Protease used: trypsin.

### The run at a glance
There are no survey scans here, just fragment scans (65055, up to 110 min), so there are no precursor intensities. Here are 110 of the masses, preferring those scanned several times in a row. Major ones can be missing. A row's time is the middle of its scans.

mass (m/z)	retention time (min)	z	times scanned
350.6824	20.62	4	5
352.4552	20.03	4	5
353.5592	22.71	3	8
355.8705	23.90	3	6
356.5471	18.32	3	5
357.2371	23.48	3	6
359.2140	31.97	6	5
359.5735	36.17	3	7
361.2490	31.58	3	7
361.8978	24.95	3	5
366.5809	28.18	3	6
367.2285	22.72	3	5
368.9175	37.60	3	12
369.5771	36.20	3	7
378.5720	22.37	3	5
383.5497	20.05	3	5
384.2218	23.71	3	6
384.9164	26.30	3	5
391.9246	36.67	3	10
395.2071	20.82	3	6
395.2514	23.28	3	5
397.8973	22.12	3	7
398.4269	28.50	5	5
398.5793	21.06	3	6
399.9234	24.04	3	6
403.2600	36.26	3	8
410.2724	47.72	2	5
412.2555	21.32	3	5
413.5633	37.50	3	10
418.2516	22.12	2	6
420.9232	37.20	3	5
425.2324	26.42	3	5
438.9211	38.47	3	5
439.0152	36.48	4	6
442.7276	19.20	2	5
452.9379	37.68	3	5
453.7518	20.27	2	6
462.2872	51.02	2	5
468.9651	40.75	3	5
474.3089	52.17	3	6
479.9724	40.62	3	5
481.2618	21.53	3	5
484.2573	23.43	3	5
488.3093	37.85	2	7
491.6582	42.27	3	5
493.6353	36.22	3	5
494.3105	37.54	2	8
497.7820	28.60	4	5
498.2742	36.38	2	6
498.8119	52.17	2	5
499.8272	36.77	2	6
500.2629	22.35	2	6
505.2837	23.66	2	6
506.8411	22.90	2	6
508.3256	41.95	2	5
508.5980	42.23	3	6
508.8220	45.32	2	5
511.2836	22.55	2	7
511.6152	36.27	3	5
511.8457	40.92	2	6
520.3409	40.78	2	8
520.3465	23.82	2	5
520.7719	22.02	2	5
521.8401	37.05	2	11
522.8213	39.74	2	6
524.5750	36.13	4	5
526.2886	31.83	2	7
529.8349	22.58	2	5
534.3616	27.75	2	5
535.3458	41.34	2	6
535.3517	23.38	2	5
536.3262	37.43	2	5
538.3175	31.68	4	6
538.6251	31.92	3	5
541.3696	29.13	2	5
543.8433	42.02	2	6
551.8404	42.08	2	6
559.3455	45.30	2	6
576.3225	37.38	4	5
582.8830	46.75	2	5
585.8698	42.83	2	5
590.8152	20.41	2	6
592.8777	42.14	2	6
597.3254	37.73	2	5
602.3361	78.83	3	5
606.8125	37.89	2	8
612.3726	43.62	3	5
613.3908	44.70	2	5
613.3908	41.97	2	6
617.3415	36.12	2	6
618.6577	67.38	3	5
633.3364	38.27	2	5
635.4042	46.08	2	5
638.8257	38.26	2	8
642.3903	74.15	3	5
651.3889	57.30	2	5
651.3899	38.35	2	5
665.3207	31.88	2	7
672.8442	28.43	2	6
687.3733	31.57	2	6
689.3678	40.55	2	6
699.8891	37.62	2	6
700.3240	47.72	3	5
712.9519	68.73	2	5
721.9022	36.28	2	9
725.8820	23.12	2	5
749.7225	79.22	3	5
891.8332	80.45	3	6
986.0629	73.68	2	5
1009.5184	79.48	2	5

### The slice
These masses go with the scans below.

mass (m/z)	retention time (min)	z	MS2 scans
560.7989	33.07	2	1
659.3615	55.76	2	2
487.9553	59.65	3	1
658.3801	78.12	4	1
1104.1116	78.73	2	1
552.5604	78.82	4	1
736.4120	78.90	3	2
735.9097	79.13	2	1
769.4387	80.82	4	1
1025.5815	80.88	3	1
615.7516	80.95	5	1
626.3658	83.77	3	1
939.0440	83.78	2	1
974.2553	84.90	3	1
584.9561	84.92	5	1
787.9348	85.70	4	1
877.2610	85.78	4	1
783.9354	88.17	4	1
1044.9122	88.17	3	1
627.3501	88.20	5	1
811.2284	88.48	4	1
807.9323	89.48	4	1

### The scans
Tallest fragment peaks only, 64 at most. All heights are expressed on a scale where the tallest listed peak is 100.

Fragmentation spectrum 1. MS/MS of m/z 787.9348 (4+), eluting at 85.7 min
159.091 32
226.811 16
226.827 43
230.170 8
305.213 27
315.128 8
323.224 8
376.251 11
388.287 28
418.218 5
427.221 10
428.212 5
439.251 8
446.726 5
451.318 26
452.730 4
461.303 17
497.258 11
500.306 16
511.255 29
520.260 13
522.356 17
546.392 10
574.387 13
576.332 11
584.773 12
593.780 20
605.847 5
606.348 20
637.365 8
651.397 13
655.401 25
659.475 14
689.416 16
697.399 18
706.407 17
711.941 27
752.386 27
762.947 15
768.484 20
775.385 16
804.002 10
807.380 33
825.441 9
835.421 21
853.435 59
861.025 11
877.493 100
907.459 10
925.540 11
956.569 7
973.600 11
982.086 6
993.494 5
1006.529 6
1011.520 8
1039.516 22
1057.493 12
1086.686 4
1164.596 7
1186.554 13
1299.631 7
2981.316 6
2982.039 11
Explained peaks:
mz,ion
877.493,y5
853.435,b5
159.091,immonium W
305.213,intact tag
711.941,y7^2
752.386,b4
451.318,y1
655.401,y6^2
1039.516,b6
835.421,b5-18
768.484,y8^2
522.356,y2
659.475,internal LLK[TMTpro]
651.397,y3
1186.554,b7
376.251,b1
861.025,y10^2
925.540,y11^2
546.392,internal LK[TMTpro]
804.002,y9^2
825.441,a5
1011.520,a6
315.128,internal ENA
637.365,b3
439.251,y5^2
1299.631,b8
982.086,y12^2
428.212,internal IENA
Interpretation: [TMTpro]-AFNDTWM[Oxidation]IENALLK[TMTpro]PEEAK[TMTpro]
Certainty: near certain
Close rivals: none close

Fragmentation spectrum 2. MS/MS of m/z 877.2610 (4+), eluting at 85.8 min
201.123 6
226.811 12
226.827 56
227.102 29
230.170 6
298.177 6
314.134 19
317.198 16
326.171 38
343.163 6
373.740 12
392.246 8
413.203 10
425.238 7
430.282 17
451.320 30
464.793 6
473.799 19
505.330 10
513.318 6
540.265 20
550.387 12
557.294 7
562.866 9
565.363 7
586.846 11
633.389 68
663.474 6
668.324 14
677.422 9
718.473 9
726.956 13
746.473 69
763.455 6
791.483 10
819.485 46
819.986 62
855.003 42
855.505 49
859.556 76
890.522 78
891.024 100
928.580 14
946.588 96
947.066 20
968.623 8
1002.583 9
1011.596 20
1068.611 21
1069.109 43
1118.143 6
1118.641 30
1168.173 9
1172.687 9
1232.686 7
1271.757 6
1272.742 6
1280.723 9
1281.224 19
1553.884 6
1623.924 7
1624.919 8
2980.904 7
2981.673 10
Explained peaks:
mz,ion
891.024,y14^2 13C
946.588,b6
890.522,y14^2
859.556,b5
746.473,b4
633.389,b3
819.986,y12^2 13C
855.505,y13^2 13C
819.485,y12^2
1069.109,y17^2 13C
855.003,y13^2
326.171,internal PEV
451.320,y1
227.102,internal PE
1068.611,y17^2
540.265,internal PEVVD
947.066,y15^2
1281.224,y21^2 13C
314.134,internal SPE
928.580,b6-18
668.324,internal PEVVDQ
550.387,y2
505.330,b2
413.203,internal SPEV
1002.583,y16-17^2
718.473,a4
1172.687,b8
562.866,y7^2
1280.723,y21^2
392.246,b1
968.623,y6
425.238,internal PEVV
663.474,y3
1118.143,y18^2
343.163,internal VDQ
1271.757,b9
298.177,internal LSP
201.123,internal LS
Interpretation: [TMTpro]-SIQILSPEVVDQIAAGEVVERPAHLVK[TMTpro]
Certainty: near certain
Close rivals: none close

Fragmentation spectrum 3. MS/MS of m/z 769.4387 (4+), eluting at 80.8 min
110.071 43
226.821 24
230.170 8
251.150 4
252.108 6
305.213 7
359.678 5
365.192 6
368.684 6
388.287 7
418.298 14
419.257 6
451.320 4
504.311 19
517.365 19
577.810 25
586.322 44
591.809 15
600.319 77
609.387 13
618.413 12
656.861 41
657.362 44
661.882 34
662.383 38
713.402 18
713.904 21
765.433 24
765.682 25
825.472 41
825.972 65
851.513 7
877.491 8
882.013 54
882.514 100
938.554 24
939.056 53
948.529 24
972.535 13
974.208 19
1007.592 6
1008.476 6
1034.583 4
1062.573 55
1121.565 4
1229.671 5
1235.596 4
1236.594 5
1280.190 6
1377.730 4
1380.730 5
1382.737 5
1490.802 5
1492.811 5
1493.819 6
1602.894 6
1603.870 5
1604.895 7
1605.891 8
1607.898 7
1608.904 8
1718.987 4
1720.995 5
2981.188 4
Explained peaks:
mz,ion
882.514,y13^2 13C
600.319,b9^2
825.972,y12^2 13C
1062.573,b8
882.013,y13^2
939.056,y14^2 13C
657.362,b10^2 13C
110.071,immonium H
825.472,y12^2
656.861,b10^2
662.383,y9^2 13C
661.882,y9^2
948.529,b7
938.554,y14^2
713.904,b11^2 13C
504.311,y6^2
517.365,b2
713.402,b11^2
591.809,b9-17^2
418.298,b1
609.387,y3
618.413,b3
305.213,intact tag
851.513,y5
365.192,internal NHL
252.108,internal NH
1034.583,a8
451.320,y1
251.150,internal HL
Interpretation: [TMTpro]-LVTGGTDNHLILVDLSDREITGK[TMTpro]
Certainty: near certain
Close rivals: none close

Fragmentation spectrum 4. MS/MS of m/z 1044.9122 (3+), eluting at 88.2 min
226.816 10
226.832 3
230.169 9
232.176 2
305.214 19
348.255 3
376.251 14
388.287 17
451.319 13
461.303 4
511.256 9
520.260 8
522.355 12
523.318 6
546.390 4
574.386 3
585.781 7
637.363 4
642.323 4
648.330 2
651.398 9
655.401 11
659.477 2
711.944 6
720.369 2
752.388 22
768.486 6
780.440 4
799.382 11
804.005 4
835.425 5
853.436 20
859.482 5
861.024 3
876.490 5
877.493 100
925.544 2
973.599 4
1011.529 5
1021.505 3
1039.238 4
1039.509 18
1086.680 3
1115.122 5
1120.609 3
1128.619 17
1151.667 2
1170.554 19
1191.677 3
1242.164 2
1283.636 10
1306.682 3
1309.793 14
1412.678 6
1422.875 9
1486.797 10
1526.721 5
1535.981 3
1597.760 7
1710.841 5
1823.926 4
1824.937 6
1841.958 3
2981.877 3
Against scan 1, this peptide measures about 16.00 Da lighter. Shared peaks include that scan's y3, y5, y6^2, y7^2, y8^2, y9^2, y10^2 and y11^2. Moved by the same mass: that scan's b7 to 1170.554, b8 to 1283.636.
Explained peaks:
mz,ion
877.493,y5
752.388,b4
853.436,b5
1170.554,b7
305.214,intact tag
1039.509,b6
1128.619,b14^2
1309.793,y6
376.251,b1
451.319,y1
522.355,y2
655.401,y6^2
1283.636,b8
651.398,y3
1422.875,y7
1597.760,b11
711.944,y7^2
1412.678,b9
1824.937,b13 13C
768.486,y8^2
523.318,b2
835.425,b5-18
1526.721,b10
1710.841,b12
859.482,y5-18
1823.926,b13
637.363,b3
546.390,internal LK[TMTpro]
804.005,y9^2
1039.238,prec-17^3
780.440,y4
861.024,y10^2
348.255,a1
1021.505,b6-18
659.477,internal LLK[TMTpro]
925.544,y11^2
Interpretation: [TMTpro]-AFNDTWMIENALLK[TMTpro]PEEAK[TMTpro]
Certainty: near certain
Close rivals: none close

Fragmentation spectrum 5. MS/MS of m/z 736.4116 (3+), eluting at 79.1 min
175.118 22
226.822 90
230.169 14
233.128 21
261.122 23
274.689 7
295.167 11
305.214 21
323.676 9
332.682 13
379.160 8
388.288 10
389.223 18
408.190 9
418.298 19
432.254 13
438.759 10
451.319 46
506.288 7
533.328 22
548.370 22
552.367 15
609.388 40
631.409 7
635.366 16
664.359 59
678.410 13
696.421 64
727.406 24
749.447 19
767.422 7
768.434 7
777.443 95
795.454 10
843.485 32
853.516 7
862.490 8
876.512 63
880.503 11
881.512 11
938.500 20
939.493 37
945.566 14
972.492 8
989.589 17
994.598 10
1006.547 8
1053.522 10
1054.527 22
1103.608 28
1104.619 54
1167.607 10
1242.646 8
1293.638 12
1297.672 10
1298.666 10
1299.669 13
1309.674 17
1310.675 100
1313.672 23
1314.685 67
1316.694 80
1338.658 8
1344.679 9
Explained peaks:
mz,ion
777.443,b5
1314.685,y9-17
696.421,y4
876.512,b6
664.359,b4
1104.619,b8
451.319,y1
609.388,y3
843.485,y5
1103.608,y7
261.122,internal PY
233.128,internal PY-28
305.214,intact tag
749.447,a5
989.589,b7
552.367,y2
678.410,y4-18
408.190,internal PYF
1006.547,y6
506.288,b2
Interpretation: [TMTpro]-SNTGLVIDPYFSGTK[TMTpro]
Certainty: near certain
Close rivals: none close

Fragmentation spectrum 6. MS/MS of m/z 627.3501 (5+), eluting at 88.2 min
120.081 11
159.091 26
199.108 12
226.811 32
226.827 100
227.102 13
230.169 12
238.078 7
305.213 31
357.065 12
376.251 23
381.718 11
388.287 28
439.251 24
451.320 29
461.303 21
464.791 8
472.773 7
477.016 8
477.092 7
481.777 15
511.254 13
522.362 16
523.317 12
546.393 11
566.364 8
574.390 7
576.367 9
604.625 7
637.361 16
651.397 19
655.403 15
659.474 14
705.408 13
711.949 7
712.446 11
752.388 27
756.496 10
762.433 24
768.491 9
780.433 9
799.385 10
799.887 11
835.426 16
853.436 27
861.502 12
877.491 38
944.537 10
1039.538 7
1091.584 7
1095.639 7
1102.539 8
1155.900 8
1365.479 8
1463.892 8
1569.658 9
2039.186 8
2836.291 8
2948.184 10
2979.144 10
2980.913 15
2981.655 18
The same neutral mass as scan 4, at another charge and at about the same time. The peaks in common include scan 4's y1, y2, y3, y4, y5, y6^2, y7^2 and y8^2.
Explained peaks:
mz,ion
877.491,y5
305.213,intact tag
451.320,y1
752.388,b4
853.436,b5
159.091,immonium W
762.433,y4-18
439.251,y5^2
376.251,b1
651.397,y3
835.426,b5-18
522.362,y2
637.361,b3
655.403,y6^2
659.474,internal LLK[TMTpro]
523.317,b2
120.081,immonium F
712.446,y7^2 13C
381.718,y4-18^2
780.433,y4
768.491,y8^2
711.949,y7^2
Interpretation: [TMTpro]-AFNDTWMIENALLK[TMTpro]PEEAK[TMTpro]
Certainty: near certain
Close rivals: none close

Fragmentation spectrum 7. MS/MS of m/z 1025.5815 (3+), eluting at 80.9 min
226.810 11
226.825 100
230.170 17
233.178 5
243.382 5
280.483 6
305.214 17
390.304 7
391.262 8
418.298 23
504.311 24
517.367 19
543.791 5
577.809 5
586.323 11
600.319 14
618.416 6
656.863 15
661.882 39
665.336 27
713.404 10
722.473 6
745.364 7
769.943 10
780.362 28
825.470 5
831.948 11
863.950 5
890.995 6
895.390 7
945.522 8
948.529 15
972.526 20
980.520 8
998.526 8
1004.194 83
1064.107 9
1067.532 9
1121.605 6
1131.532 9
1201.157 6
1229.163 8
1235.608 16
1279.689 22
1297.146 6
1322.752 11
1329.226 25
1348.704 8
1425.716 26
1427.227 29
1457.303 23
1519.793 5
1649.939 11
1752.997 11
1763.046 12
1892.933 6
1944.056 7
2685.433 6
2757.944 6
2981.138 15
Same neutral mass as scan 3, in a different charge state and at about the same time. The peaks in common include that scan's b3, b7, b9^2, b10^2, b11^2, y6^2, y9^2 and y12^2.
Explained peaks:
mz,ion
661.882,y9^2
1329.226,y22^2
504.311,y6^2
418.298,b1
1279.689,y21^2
517.367,b2
305.214,intact tag
948.529,b7
656.863,b10^2
600.319,b9^2
1322.752,y9
1649.939,y12
713.404,b11^2
769.943,b12^2
1064.107,y16^2
1229.163,y20^2
390.304,a1
618.416,b3
722.473,y4
825.470,y12^2
Interpretation: [TMTpro]-LVTGGTDNHLILVDLSDREITGK[TMTpro]
Certainty: near certain
Close rivals: none close
Apparently also in the isolation window: [TMTpro]-NM[Oxidation]STYVDYK[TMTpro]INLLDDNQFTR, 3+, precursor 1025.53. Ions: y5 665.336, y6 780.362, y7 895.390, b7 1131.532, y10 1235.608, y13 1944.056

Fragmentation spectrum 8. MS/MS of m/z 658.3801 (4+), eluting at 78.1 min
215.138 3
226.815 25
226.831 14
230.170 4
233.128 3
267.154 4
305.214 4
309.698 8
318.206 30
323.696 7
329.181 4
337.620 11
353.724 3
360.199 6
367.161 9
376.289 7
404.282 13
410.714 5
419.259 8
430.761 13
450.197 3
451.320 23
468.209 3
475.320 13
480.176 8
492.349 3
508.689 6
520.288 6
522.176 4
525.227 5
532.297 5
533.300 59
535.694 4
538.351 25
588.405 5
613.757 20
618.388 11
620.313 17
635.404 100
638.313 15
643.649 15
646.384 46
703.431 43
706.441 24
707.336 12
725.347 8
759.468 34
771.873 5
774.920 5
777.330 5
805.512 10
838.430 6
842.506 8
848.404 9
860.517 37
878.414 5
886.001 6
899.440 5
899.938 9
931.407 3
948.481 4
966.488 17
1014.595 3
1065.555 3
Explained peaks:
mz,ion
635.404,y3
533.300,b2
646.384,b3
860.517,b5
759.468,b4
318.206,y3^2
538.351,y2
706.441,y4
451.320,y1
618.388,a3
805.512,y5
367.161,internal PGPD
842.506,b5-18
419.259,b1
886.001,y15^2
525.227,internal PGPDTG
329.181,internal SLQ
305.214,intact tag
353.724,y4^2
1014.595,b7
215.138,internal LT
468.209,internal PGPDT
Interpretation: [TMTpro]-NNLLTPGPDTGISLQVAPSK[TMTpro]
Certainty: near certain
Close rivals: none close

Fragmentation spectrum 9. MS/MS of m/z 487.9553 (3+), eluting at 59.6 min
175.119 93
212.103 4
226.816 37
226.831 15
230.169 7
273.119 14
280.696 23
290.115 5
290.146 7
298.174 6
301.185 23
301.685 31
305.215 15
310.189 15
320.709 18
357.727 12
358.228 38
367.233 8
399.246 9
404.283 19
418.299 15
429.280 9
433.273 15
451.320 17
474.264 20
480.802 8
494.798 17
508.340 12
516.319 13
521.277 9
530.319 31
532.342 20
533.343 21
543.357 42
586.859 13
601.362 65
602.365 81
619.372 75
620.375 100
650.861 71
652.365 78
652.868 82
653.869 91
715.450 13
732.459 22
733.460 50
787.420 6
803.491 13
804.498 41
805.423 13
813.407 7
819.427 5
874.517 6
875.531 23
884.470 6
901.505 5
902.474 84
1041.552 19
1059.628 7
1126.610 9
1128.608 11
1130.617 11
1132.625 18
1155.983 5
Explained peaks:
mz,ion
175.119,y1
902.474,y8
543.357,b2-17
530.319,b7^2
280.696,b2^2
474.264,y4
1041.552,y9-17
404.283,b1
320.709,b3-17^2
494.798,b6^2
305.215,intact tag
273.119,y2-17
805.423,y7
586.859,b8^2
521.277,y9-17^2
429.280,b5^2
290.146,y2
1059.628,b7
787.420,y7-18
884.470,y8-18
298.174,internal PLS
290.115,internal SMA
Interpretation: [TMTpro]-VRPLSMALDR
Certainty: near certain
Close rivals: none close

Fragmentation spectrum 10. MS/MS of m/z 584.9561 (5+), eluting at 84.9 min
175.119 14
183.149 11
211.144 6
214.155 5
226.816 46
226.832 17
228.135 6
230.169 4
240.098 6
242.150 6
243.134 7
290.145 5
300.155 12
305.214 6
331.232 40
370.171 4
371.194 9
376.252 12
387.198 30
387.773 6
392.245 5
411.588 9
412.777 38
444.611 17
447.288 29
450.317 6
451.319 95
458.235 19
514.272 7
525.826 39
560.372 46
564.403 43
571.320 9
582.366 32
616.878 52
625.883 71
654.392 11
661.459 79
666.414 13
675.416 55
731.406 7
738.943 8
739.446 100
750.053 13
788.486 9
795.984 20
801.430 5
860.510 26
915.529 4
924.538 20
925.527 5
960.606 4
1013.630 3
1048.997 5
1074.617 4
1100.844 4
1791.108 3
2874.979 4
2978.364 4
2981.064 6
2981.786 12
Explained peaks:
mz,ion
739.446,b8^2
451.319,y1
661.459,y3
625.883,b6^2
675.416,b7^2
616.878,b6-18^2
564.403,y2
331.232,y3^2
525.826,b4^2
412.777,b2^2
582.366,b5^2
860.510,b10^2
924.538,b11^2
795.984,b9^2
666.414,b7-18^2
300.155,internal LGE
183.149,internal LP-28
371.194,internal QLE
243.134,internal EL
211.144,internal LP
242.150,internal QL
305.214,intact tag
228.135,internal VQ
387.773,y4^2
392.245,b1
214.155,internal QL-28
960.606,y6
915.529,b11-18^2
Interpretation: [TMTpro]-SK[TMTpro]PELSVQLEQLGELPIK[TMTpro]
Certainty: near certain
Close rivals: none close

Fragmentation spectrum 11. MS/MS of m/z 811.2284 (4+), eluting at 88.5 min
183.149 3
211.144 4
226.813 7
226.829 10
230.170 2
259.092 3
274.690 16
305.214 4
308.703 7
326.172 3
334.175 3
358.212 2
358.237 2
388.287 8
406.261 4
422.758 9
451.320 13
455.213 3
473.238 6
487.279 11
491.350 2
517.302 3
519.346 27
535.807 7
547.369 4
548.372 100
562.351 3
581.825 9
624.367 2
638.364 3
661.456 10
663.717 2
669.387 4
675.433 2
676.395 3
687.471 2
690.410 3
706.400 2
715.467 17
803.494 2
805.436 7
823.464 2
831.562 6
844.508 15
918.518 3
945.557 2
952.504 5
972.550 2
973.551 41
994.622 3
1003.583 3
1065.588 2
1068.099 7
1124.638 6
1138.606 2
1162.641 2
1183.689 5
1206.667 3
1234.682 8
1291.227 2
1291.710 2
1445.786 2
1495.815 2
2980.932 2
Explained peaks:
mz,ion
548.372,y2
973.551,b6
519.346,b2
715.467,b4
274.690,y2^2
844.508,b5
451.320,y1
661.456,y3
1234.682,b16^2
1068.099,b13^2
805.436,internal DQK[TMTpro]E
1124.638,b14^2
473.238,internal PLFD
831.562,y5
1183.689,b8
406.261,b1
211.144,internal LP
305.214,intact tag
1003.583,b12^2
183.149,internal LP-28
326.172,internal PVE
690.410,internal QK[TMTpro]E
334.175,internal LYG
259.092,internal EE
676.395,internal DQK[TMTpro]
562.351,internal K[TMTpro]E
994.622,y6
455.213,internal PVEE
945.557,a6
687.471,a4
675.433,internal K[TMTpro]EL
1445.786,b10
358.212,internal PLF
1291.227,b17^2
823.464,internal FDQK[TMTpro]
803.494,internal QK[TMTpro]EL
491.350,a2
Interpretation: [TMTpro]-TLPVEEPLFDQK[TMTpro]ELYGIIPK[TMTpro]
Certainty: near certain
Close rivals: none close

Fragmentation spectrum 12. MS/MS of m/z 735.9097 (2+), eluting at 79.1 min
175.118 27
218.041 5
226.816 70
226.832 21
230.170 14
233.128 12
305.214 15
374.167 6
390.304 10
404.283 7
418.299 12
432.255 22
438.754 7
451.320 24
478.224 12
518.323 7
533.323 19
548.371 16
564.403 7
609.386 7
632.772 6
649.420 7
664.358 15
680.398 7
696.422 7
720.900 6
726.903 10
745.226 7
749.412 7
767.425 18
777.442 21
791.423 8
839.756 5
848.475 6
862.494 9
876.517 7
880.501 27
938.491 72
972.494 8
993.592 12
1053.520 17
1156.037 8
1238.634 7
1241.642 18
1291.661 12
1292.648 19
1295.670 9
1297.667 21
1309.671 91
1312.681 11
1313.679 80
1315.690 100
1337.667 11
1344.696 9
Explained peaks:
mz,ion
938.491,y8
175.118,y1
880.501,b5
533.323,b2
767.425,b4
1053.520,y9
305.214,intact tag
993.592,b6
478.224,y4
418.299,b1
390.304,a1
726.903,prec-18^2
862.494,b5-18
791.423,y7
749.412,b4-18
680.398,b3
374.167,y3-17
Interpretation: [TMTpro]-IDFSLISSER
Certainty: near certain
Close rivals: none close
Apparently also in the isolation window: [TMTpro]-SNTGLVIDPYFSGTK[TMTpro], 3+, precursor 736.41. Ions: y1 451.320, y3 609.386, b4 664.358, y4 696.422, b5 777.442

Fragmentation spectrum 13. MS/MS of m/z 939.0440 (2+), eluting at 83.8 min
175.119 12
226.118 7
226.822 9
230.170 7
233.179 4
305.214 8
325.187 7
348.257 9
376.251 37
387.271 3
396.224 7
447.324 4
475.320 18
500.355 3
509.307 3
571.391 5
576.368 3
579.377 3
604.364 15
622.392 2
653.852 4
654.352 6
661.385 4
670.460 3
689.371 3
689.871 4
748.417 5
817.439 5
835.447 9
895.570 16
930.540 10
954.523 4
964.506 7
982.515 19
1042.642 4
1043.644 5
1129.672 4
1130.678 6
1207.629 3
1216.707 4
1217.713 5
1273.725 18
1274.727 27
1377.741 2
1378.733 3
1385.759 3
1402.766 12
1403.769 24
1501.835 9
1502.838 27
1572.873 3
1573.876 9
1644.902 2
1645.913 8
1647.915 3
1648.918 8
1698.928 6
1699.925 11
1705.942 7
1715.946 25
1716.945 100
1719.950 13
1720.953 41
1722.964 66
Explained peaks:
mz,ion
376.251,b1
1274.727,y12 13C
982.515,b7
475.320,b2
1273.725,y12
895.570,y8
604.364,b3
175.119,y1
1402.766,y13
1501.835,y14
835.447,b6
348.257,a1
305.214,intact tag
964.506,b7-18
396.224,internal PQVA
325.187,internal PQV
1130.678,y10 13C
1043.644,y9 13C
748.417,b5
1217.713,y11 13C
817.439,b6-18
571.391,y5
1216.707,y11
954.523,a7
1129.672,y10
1042.642,y9
447.324,a2
661.385,b4
387.271,y3
500.355,y4
1207.629,b9
670.460,y6
509.307,internal PQVAL
1378.733,b11 13C
576.368,a3
1377.741,b11
622.392,internal PQVALL
Interpretation: [TMTpro]-AVEGSSFPQVALLVR
Certainty: near certain
Close rivals: none close

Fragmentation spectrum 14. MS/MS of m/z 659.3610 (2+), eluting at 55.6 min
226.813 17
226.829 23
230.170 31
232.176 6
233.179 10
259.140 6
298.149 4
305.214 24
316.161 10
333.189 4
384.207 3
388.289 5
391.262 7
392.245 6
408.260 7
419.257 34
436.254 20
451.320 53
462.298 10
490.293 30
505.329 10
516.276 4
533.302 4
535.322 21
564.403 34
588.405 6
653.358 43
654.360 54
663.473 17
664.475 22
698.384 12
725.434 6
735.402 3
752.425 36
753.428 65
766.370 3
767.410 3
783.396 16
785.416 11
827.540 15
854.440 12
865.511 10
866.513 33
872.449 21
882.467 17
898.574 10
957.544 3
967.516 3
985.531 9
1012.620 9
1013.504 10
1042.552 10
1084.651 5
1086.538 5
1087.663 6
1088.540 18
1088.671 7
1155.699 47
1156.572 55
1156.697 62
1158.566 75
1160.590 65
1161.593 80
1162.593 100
Explained peaks:
mz,ion
305.214,intact tag
872.449,b5
535.322,b2
436.254,b1
882.467,y8
783.396,y7
854.440,b5-18
698.384,b3
785.416,b4
316.161,y3-17
1042.552,b7
985.531,b6
408.260,a1
259.140,y2-17
333.189,y3
533.302,y5
516.276,y5-17
767.410,b4-18
967.516,b6-18
957.544,a6
766.370,y7-17
Interpretation: [TMTpro]-MVYSSLGTR
Certainty: very likely
Close rivals: none close

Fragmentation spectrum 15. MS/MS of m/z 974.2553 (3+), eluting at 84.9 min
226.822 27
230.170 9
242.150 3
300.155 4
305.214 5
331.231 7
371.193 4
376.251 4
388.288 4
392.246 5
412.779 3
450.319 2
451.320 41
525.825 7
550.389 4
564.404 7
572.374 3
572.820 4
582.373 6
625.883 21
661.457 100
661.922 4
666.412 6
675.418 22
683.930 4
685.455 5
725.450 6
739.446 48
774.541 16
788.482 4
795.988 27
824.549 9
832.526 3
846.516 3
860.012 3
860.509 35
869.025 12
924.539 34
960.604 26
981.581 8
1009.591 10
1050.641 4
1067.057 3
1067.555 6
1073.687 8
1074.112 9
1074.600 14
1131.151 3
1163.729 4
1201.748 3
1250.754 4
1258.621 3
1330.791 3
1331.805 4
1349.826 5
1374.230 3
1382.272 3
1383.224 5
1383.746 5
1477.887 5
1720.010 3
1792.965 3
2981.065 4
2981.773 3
The same neutral mass as scan 10, at another charge and at about the same time. The peaks in common include scan 10's b9^2, b10^2, b11^2, y1, y2, y3, y3^2 and y6.
Explained peaks:
mz,ion
661.457,y3
739.446,b8^2
451.320,y1
860.509,b10^2
924.539,b11^2
795.988,b9^2
960.604,y6
675.418,b7^2
625.883,b6^2
774.541,y4
1009.591,b13^2
824.549,b2
1074.112,b14^2
1073.687,y7
331.231,y3^2
525.825,b4^2
564.404,y2
666.412,b7-18^2
582.373,b5^2
305.214,intact tag
1349.826,b7
392.246,b1
1477.887,b8
1163.729,b5
1050.641,b4
371.193,internal QLE
1250.754,b6
300.155,internal LGE
1331.805,y9 13C
1720.010,b10
1330.791,y9
412.779,b2^2
1201.748,y8
242.150,internal QL
Interpretation: [TMTpro]-SK[TMTpro]PELSVQLEQLGELPIK[TMTpro]
Certainty: near certain
Close rivals: none close

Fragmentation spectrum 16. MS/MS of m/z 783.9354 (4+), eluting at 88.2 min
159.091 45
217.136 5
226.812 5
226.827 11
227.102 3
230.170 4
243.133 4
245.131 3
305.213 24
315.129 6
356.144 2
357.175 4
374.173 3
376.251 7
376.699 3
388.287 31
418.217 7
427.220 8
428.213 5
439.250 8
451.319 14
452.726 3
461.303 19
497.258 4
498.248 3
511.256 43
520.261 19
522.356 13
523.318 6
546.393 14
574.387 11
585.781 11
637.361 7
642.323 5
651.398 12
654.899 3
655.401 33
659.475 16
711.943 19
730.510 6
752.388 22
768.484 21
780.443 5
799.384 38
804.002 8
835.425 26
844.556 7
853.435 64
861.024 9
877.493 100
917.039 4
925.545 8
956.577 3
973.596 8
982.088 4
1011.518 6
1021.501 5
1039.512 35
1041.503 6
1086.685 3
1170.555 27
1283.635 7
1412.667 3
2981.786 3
The same neutral mass as scan 6, in a different charge state and at about the same time. The peaks in common include scan 6's y2, y3, y4, y5, y5^2, y6^2, y7^2 and y8^2.
Explained peaks:
mz,ion
877.493,y5
853.435,b5
159.091,immonium W
1039.512,b6
655.401,y6^2
1170.555,b7
835.425,b5-18
305.213,intact tag
752.388,b4
768.484,y8^2
711.943,y7^2
659.475,internal LLK[TMTpro]
546.393,internal LK[TMTpro]
451.319,y1
522.356,y2
651.398,y3
861.024,y10^2
925.545,y11^2
439.250,y5^2
804.002,y9^2
1283.635,b8
637.361,b3
376.251,b1
1011.518,a6
523.318,b2
730.510,internal ALLK[TMTpro]
315.129,internal ENA
1021.501,b6-18
780.443,y4
428.213,internal IENA
217.136,internal MI-28
357.175,internal IEN
982.088,y12^2
917.039,y11-17^2
243.133,internal IE
374.173,internal MIE
245.131,internal MI
1412.667,b9
227.102,internal PE
356.144,internal PEE
Interpretation: [TMTpro]-AFNDTWMIENALLK[TMTpro]PEEAK[TMTpro]
Certainty: near certain
Close rivals: none close

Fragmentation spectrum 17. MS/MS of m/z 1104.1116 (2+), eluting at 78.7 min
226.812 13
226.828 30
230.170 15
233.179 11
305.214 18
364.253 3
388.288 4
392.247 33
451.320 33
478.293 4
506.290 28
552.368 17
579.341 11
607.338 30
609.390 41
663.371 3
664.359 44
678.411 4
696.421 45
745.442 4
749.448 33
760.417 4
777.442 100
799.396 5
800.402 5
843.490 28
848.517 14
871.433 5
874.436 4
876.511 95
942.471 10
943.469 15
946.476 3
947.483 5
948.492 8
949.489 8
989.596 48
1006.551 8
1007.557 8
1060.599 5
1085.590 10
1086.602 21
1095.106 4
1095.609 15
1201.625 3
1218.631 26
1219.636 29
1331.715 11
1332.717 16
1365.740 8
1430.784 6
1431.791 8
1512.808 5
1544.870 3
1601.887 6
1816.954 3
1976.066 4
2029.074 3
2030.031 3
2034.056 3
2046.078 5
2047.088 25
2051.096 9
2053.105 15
Same neutral mass as scan 5, at another charge and at about the same time. Shared peaks include scan 5's b6, b7, y1, y2, y3, y4, y5 and y6.
Explained peaks:
mz,ion
777.442,b5
876.511,b6
989.596,b7
696.421,y4
664.359,b4
609.390,y3
451.320,y1
392.247,b1
749.448,a5
607.338,b3
1219.636,y8 13C
843.490,y5
506.290,b2
1218.631,y8
1086.602,b8-18
305.214,intact tag
552.368,y2
1332.717,y9 13C
1095.609,prec-17^2
848.517,a6
579.341,a3
1331.715,y9
1085.590,y7-18
1431.791,y10 13C
1007.557,y6 13C
1006.551,y6
1430.784,y10
678.411,y4-18
760.417,b5-17
478.293,a2
1095.106,prec-18^2
364.253,a1
Interpretation: [TMTpro]-SNTGLVIDPYFSGTK[TMTpro]
Certainty: near certain
Close rivals: none close

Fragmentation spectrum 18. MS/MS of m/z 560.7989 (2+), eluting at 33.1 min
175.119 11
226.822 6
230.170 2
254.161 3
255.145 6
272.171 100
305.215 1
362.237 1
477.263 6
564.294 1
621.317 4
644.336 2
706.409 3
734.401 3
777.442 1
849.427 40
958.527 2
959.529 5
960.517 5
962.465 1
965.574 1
Explained peaks:
mz,ion
272.171,y2
849.427,b6
175.119,y1
255.145,y2-17
477.263,b2
621.317,b4
734.401,b5
254.161,y2-18
706.409,a5
644.336,y6
564.294,b3
362.237,b1
305.215,intact tag
Interpretation: [TMTpro]-GDSGIDPR
Certainty: near certain
Close rivals: none close

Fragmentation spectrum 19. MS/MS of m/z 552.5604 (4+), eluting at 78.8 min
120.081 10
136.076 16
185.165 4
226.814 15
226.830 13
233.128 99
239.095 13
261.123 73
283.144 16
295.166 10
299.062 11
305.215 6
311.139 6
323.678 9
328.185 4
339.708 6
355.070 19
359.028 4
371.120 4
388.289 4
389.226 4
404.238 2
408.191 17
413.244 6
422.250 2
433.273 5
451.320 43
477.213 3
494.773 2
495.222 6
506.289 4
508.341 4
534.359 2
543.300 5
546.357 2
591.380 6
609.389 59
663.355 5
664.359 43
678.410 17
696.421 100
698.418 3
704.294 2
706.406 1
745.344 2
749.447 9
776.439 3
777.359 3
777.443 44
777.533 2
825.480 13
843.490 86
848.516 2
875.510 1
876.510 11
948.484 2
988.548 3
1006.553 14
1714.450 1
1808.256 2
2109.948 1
Same neutral mass as scan 5, at another charge and at about the same time. The peaks in common include scan 5's b4, b5, b6, y1, y3, y4, y5 and y6.
Explained peaks:
mz,ion
696.421,y4
233.128,internal PY-28
843.490,y5
261.123,internal PY
609.389,y3
777.443,b5
451.320,y1
664.359,b4
678.410,y4-18
408.191,internal PYF
283.144,internal YF-28
136.076,immonium Y
1006.553,y6
825.480,y5-18
876.510,b6
120.081,immonium F
749.447,a5
339.708,y4-18^2
311.139,internal YF
413.244,y5-18^2
305.215,intact tag
495.222,internal PYFS
591.380,y3-18
543.300,y7-18^2
328.185,internal VID
506.289,b2
988.548,y6-18
534.359,y2-18
848.516,a6
494.773,y6-18^2
422.250,y5^2
Interpretation: [TMTpro]-SNTGLVIDPYFSGTK[TMTpro]
Certainty: near certain
Close rivals: none close

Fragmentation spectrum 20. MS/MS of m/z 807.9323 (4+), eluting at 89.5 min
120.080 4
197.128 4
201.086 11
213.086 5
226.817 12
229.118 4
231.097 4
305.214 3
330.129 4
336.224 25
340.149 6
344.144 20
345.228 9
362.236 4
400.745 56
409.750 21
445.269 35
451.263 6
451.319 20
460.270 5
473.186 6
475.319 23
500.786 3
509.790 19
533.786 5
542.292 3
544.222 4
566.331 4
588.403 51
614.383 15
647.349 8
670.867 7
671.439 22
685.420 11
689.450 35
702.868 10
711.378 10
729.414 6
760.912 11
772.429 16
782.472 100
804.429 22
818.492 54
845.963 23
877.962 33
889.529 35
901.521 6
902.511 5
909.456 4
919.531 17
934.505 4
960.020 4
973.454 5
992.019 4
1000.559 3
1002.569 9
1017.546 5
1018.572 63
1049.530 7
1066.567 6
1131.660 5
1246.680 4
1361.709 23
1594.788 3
Explained peaks:
mz,ion
782.472,y4
1018.572,b7
818.492,b5
588.403,b3
689.450,b4
889.529,b6
877.962,y12^2
475.319,b2
1361.709,b10
845.963,y12-64^2
804.429,y11^2
671.439,b4-18
344.144,internal LDD
451.319,y1
919.531,y5
772.429,y11-64^2
614.383,y2
201.086,internal EA
760.912,y10^2
685.420,y3
711.378,y9^2
702.868,y9-17^2
1002.569,y6-64
647.349,y8^2
1049.530,y15^2
473.186,internal ELDD
1066.567,y6
460.270,y5^2
213.086,internal TE-18
902.511,y5-17
533.786,y6^2
1131.660,b8
362.236,b1
992.019,y14^2
330.129,internal EAE
229.118,internal LD
231.097,internal TE
960.020,y14-64^2
120.080,immonium F
934.505,y13^2
1246.680,b9
305.214,intact tag
1000.559,b7-18
Interpretation: [TMTpro]-GLLTEAELDDIFSVQNLM[Oxidation]HPAYK[TMTpro]
Certainty: near certain
Close rivals: none close

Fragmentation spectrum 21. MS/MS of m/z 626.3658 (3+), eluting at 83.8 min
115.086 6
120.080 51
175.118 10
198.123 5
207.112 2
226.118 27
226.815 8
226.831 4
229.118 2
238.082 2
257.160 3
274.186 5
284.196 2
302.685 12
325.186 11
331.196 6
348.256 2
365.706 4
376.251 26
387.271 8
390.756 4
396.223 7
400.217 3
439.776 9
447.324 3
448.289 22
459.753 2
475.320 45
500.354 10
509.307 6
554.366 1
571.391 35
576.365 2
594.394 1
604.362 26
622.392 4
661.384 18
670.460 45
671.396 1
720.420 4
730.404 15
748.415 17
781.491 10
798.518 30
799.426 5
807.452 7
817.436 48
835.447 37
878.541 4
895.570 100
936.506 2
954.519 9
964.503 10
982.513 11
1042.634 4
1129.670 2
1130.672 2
The same neutral mass as scan 13, at another charge and at about the same time. The peaks in common include scan 13's y1, y3, y4, y5, y6, y8, y9 and y10.
Explained peaks:
mz,ion
895.570,y8
120.080,immonium F
817.436,b6-18
670.460,y6
475.320,b2
835.447,b6
571.391,y5
798.518,y7
226.118,internal PQ
604.362,b3
376.251,b1
448.289,y8^2
661.384,b4
748.415,b5
730.404,b5-18
982.513,b7
325.186,internal PQV
781.491,y7-17
175.118,y1
500.354,y4
964.503,b7-18
439.776,y8-17^2
954.519,a7
387.271,y3
807.452,a6
396.223,internal PQVA
509.307,internal PQVAL
198.123,internal PQ-28
274.186,y2
1042.634,y9
878.541,y8-17
720.420,a5
622.392,internal PQVALL
257.160,y2-17
447.324,a2
348.256,a1
1130.672,y10 13C
229.118,internal VE
576.365,a3
284.196,internal VAL
1129.670,y10
554.366,y5-17
Interpretation: [TMTpro]-AVEGSSFPQVALLVR
Certainty: near certain
Close rivals: none close

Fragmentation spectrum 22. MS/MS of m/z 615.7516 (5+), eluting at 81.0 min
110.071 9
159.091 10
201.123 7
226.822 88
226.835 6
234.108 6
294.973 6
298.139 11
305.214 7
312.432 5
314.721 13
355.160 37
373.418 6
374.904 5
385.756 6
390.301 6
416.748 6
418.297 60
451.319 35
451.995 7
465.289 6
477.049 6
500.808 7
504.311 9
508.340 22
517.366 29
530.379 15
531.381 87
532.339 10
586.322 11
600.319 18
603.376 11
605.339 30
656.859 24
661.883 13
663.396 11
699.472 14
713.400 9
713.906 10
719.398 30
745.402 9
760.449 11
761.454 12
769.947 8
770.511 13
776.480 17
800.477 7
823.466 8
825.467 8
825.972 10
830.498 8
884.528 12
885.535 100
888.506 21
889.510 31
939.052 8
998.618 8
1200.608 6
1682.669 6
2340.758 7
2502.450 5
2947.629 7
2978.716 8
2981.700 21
Same neutral mass as scan 7, at another charge and at about the same time. Recurring here: scan 7's b2, b9^2, b10^2, b11^2, b12^2, y6^2, y9^2 and y12^2.
Explained peaks:
mz,ion
418.297,b1
451.319,y1
719.398,y10^2
605.339,y8^2
517.366,b2
656.859,b10^2
508.340,y2
600.319,b9^2
661.883,y9^2
713.906,b11^2 13C
825.972,y12^2 13C
713.400,b11^2
504.311,y6^2
110.071,immonium H
825.467,y12^2
769.947,b12^2
305.214,intact tag
390.301,a1
Interpretation: [TMTpro]-LVTGGTDNHLILVDLSDREITGK[TMTpro]
Certainty: near certain
Close rivals: none close

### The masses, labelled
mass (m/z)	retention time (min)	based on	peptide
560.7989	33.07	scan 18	[TMTpro]-GDSGIDPR
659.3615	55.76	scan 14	[TMTpro]-MVYSSLGTR
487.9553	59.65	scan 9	[TMTpro]-VRPLSMALDR
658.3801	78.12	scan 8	[TMTpro]-NNLLTPGPDTGISLQVAPSK[TMTpro]
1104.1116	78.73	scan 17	[TMTpro]-SNTGLVIDPYFSGTK[TMTpro]
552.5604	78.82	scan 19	[TMTpro]-SNTGLVIDPYFSGTK[TMTpro]
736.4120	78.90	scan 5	[TMTpro]-SNTGLVIDPYFSGTK[TMTpro]
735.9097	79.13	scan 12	[TMTpro]-IDFSLISSER
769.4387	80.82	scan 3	[TMTpro]-LVTGGTDNHLILVDLSDREITGK[TMTpro]
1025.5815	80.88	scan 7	[TMTpro]-LVTGGTDNHLILVDLSDREITGK[TMTpro]
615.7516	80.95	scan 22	[TMTpro]-LVTGGTDNHLILVDLSDREITGK[TMTpro]
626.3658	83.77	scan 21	[TMTpro]-AVEGSSFPQVALLVR
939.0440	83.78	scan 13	[TMTpro]-AVEGSSFPQVALLVR
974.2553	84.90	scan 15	[TMTpro]-SK[TMTpro]PELSVQLEQLGELPIK[TMTpro]
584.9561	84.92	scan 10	[TMTpro]-SK[TMTpro]PELSVQLEQLGELPIK[TMTpro]
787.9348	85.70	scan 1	[TMTpro]-AFNDTWM[Oxidation]IENALLK[TMTpro]PEEAK[TMTpro]
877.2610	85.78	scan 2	[TMTpro]-SIQILSPEVVDQIAAGEVVERPAHLVK[TMTpro]
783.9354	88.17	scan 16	[TMTpro]-AFNDTWMIENALLK[TMTpro]PEEAK[TMTpro]
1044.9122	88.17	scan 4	[TMTpro]-AFNDTWMIENALLK[TMTpro]PEEAK[TMTpro]
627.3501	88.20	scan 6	[TMTpro]-AFNDTWMIENALLK[TMTpro]PEEAK[TMTpro]
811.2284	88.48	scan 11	[TMTpro]-TLPVEEPLFDQK[TMTpro]ELYGIIPK[TMTpro]
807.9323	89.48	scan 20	[TMTpro]-GLLTEAELDDIFSVQNLM[Oxidation]HPAYK[TMTpro]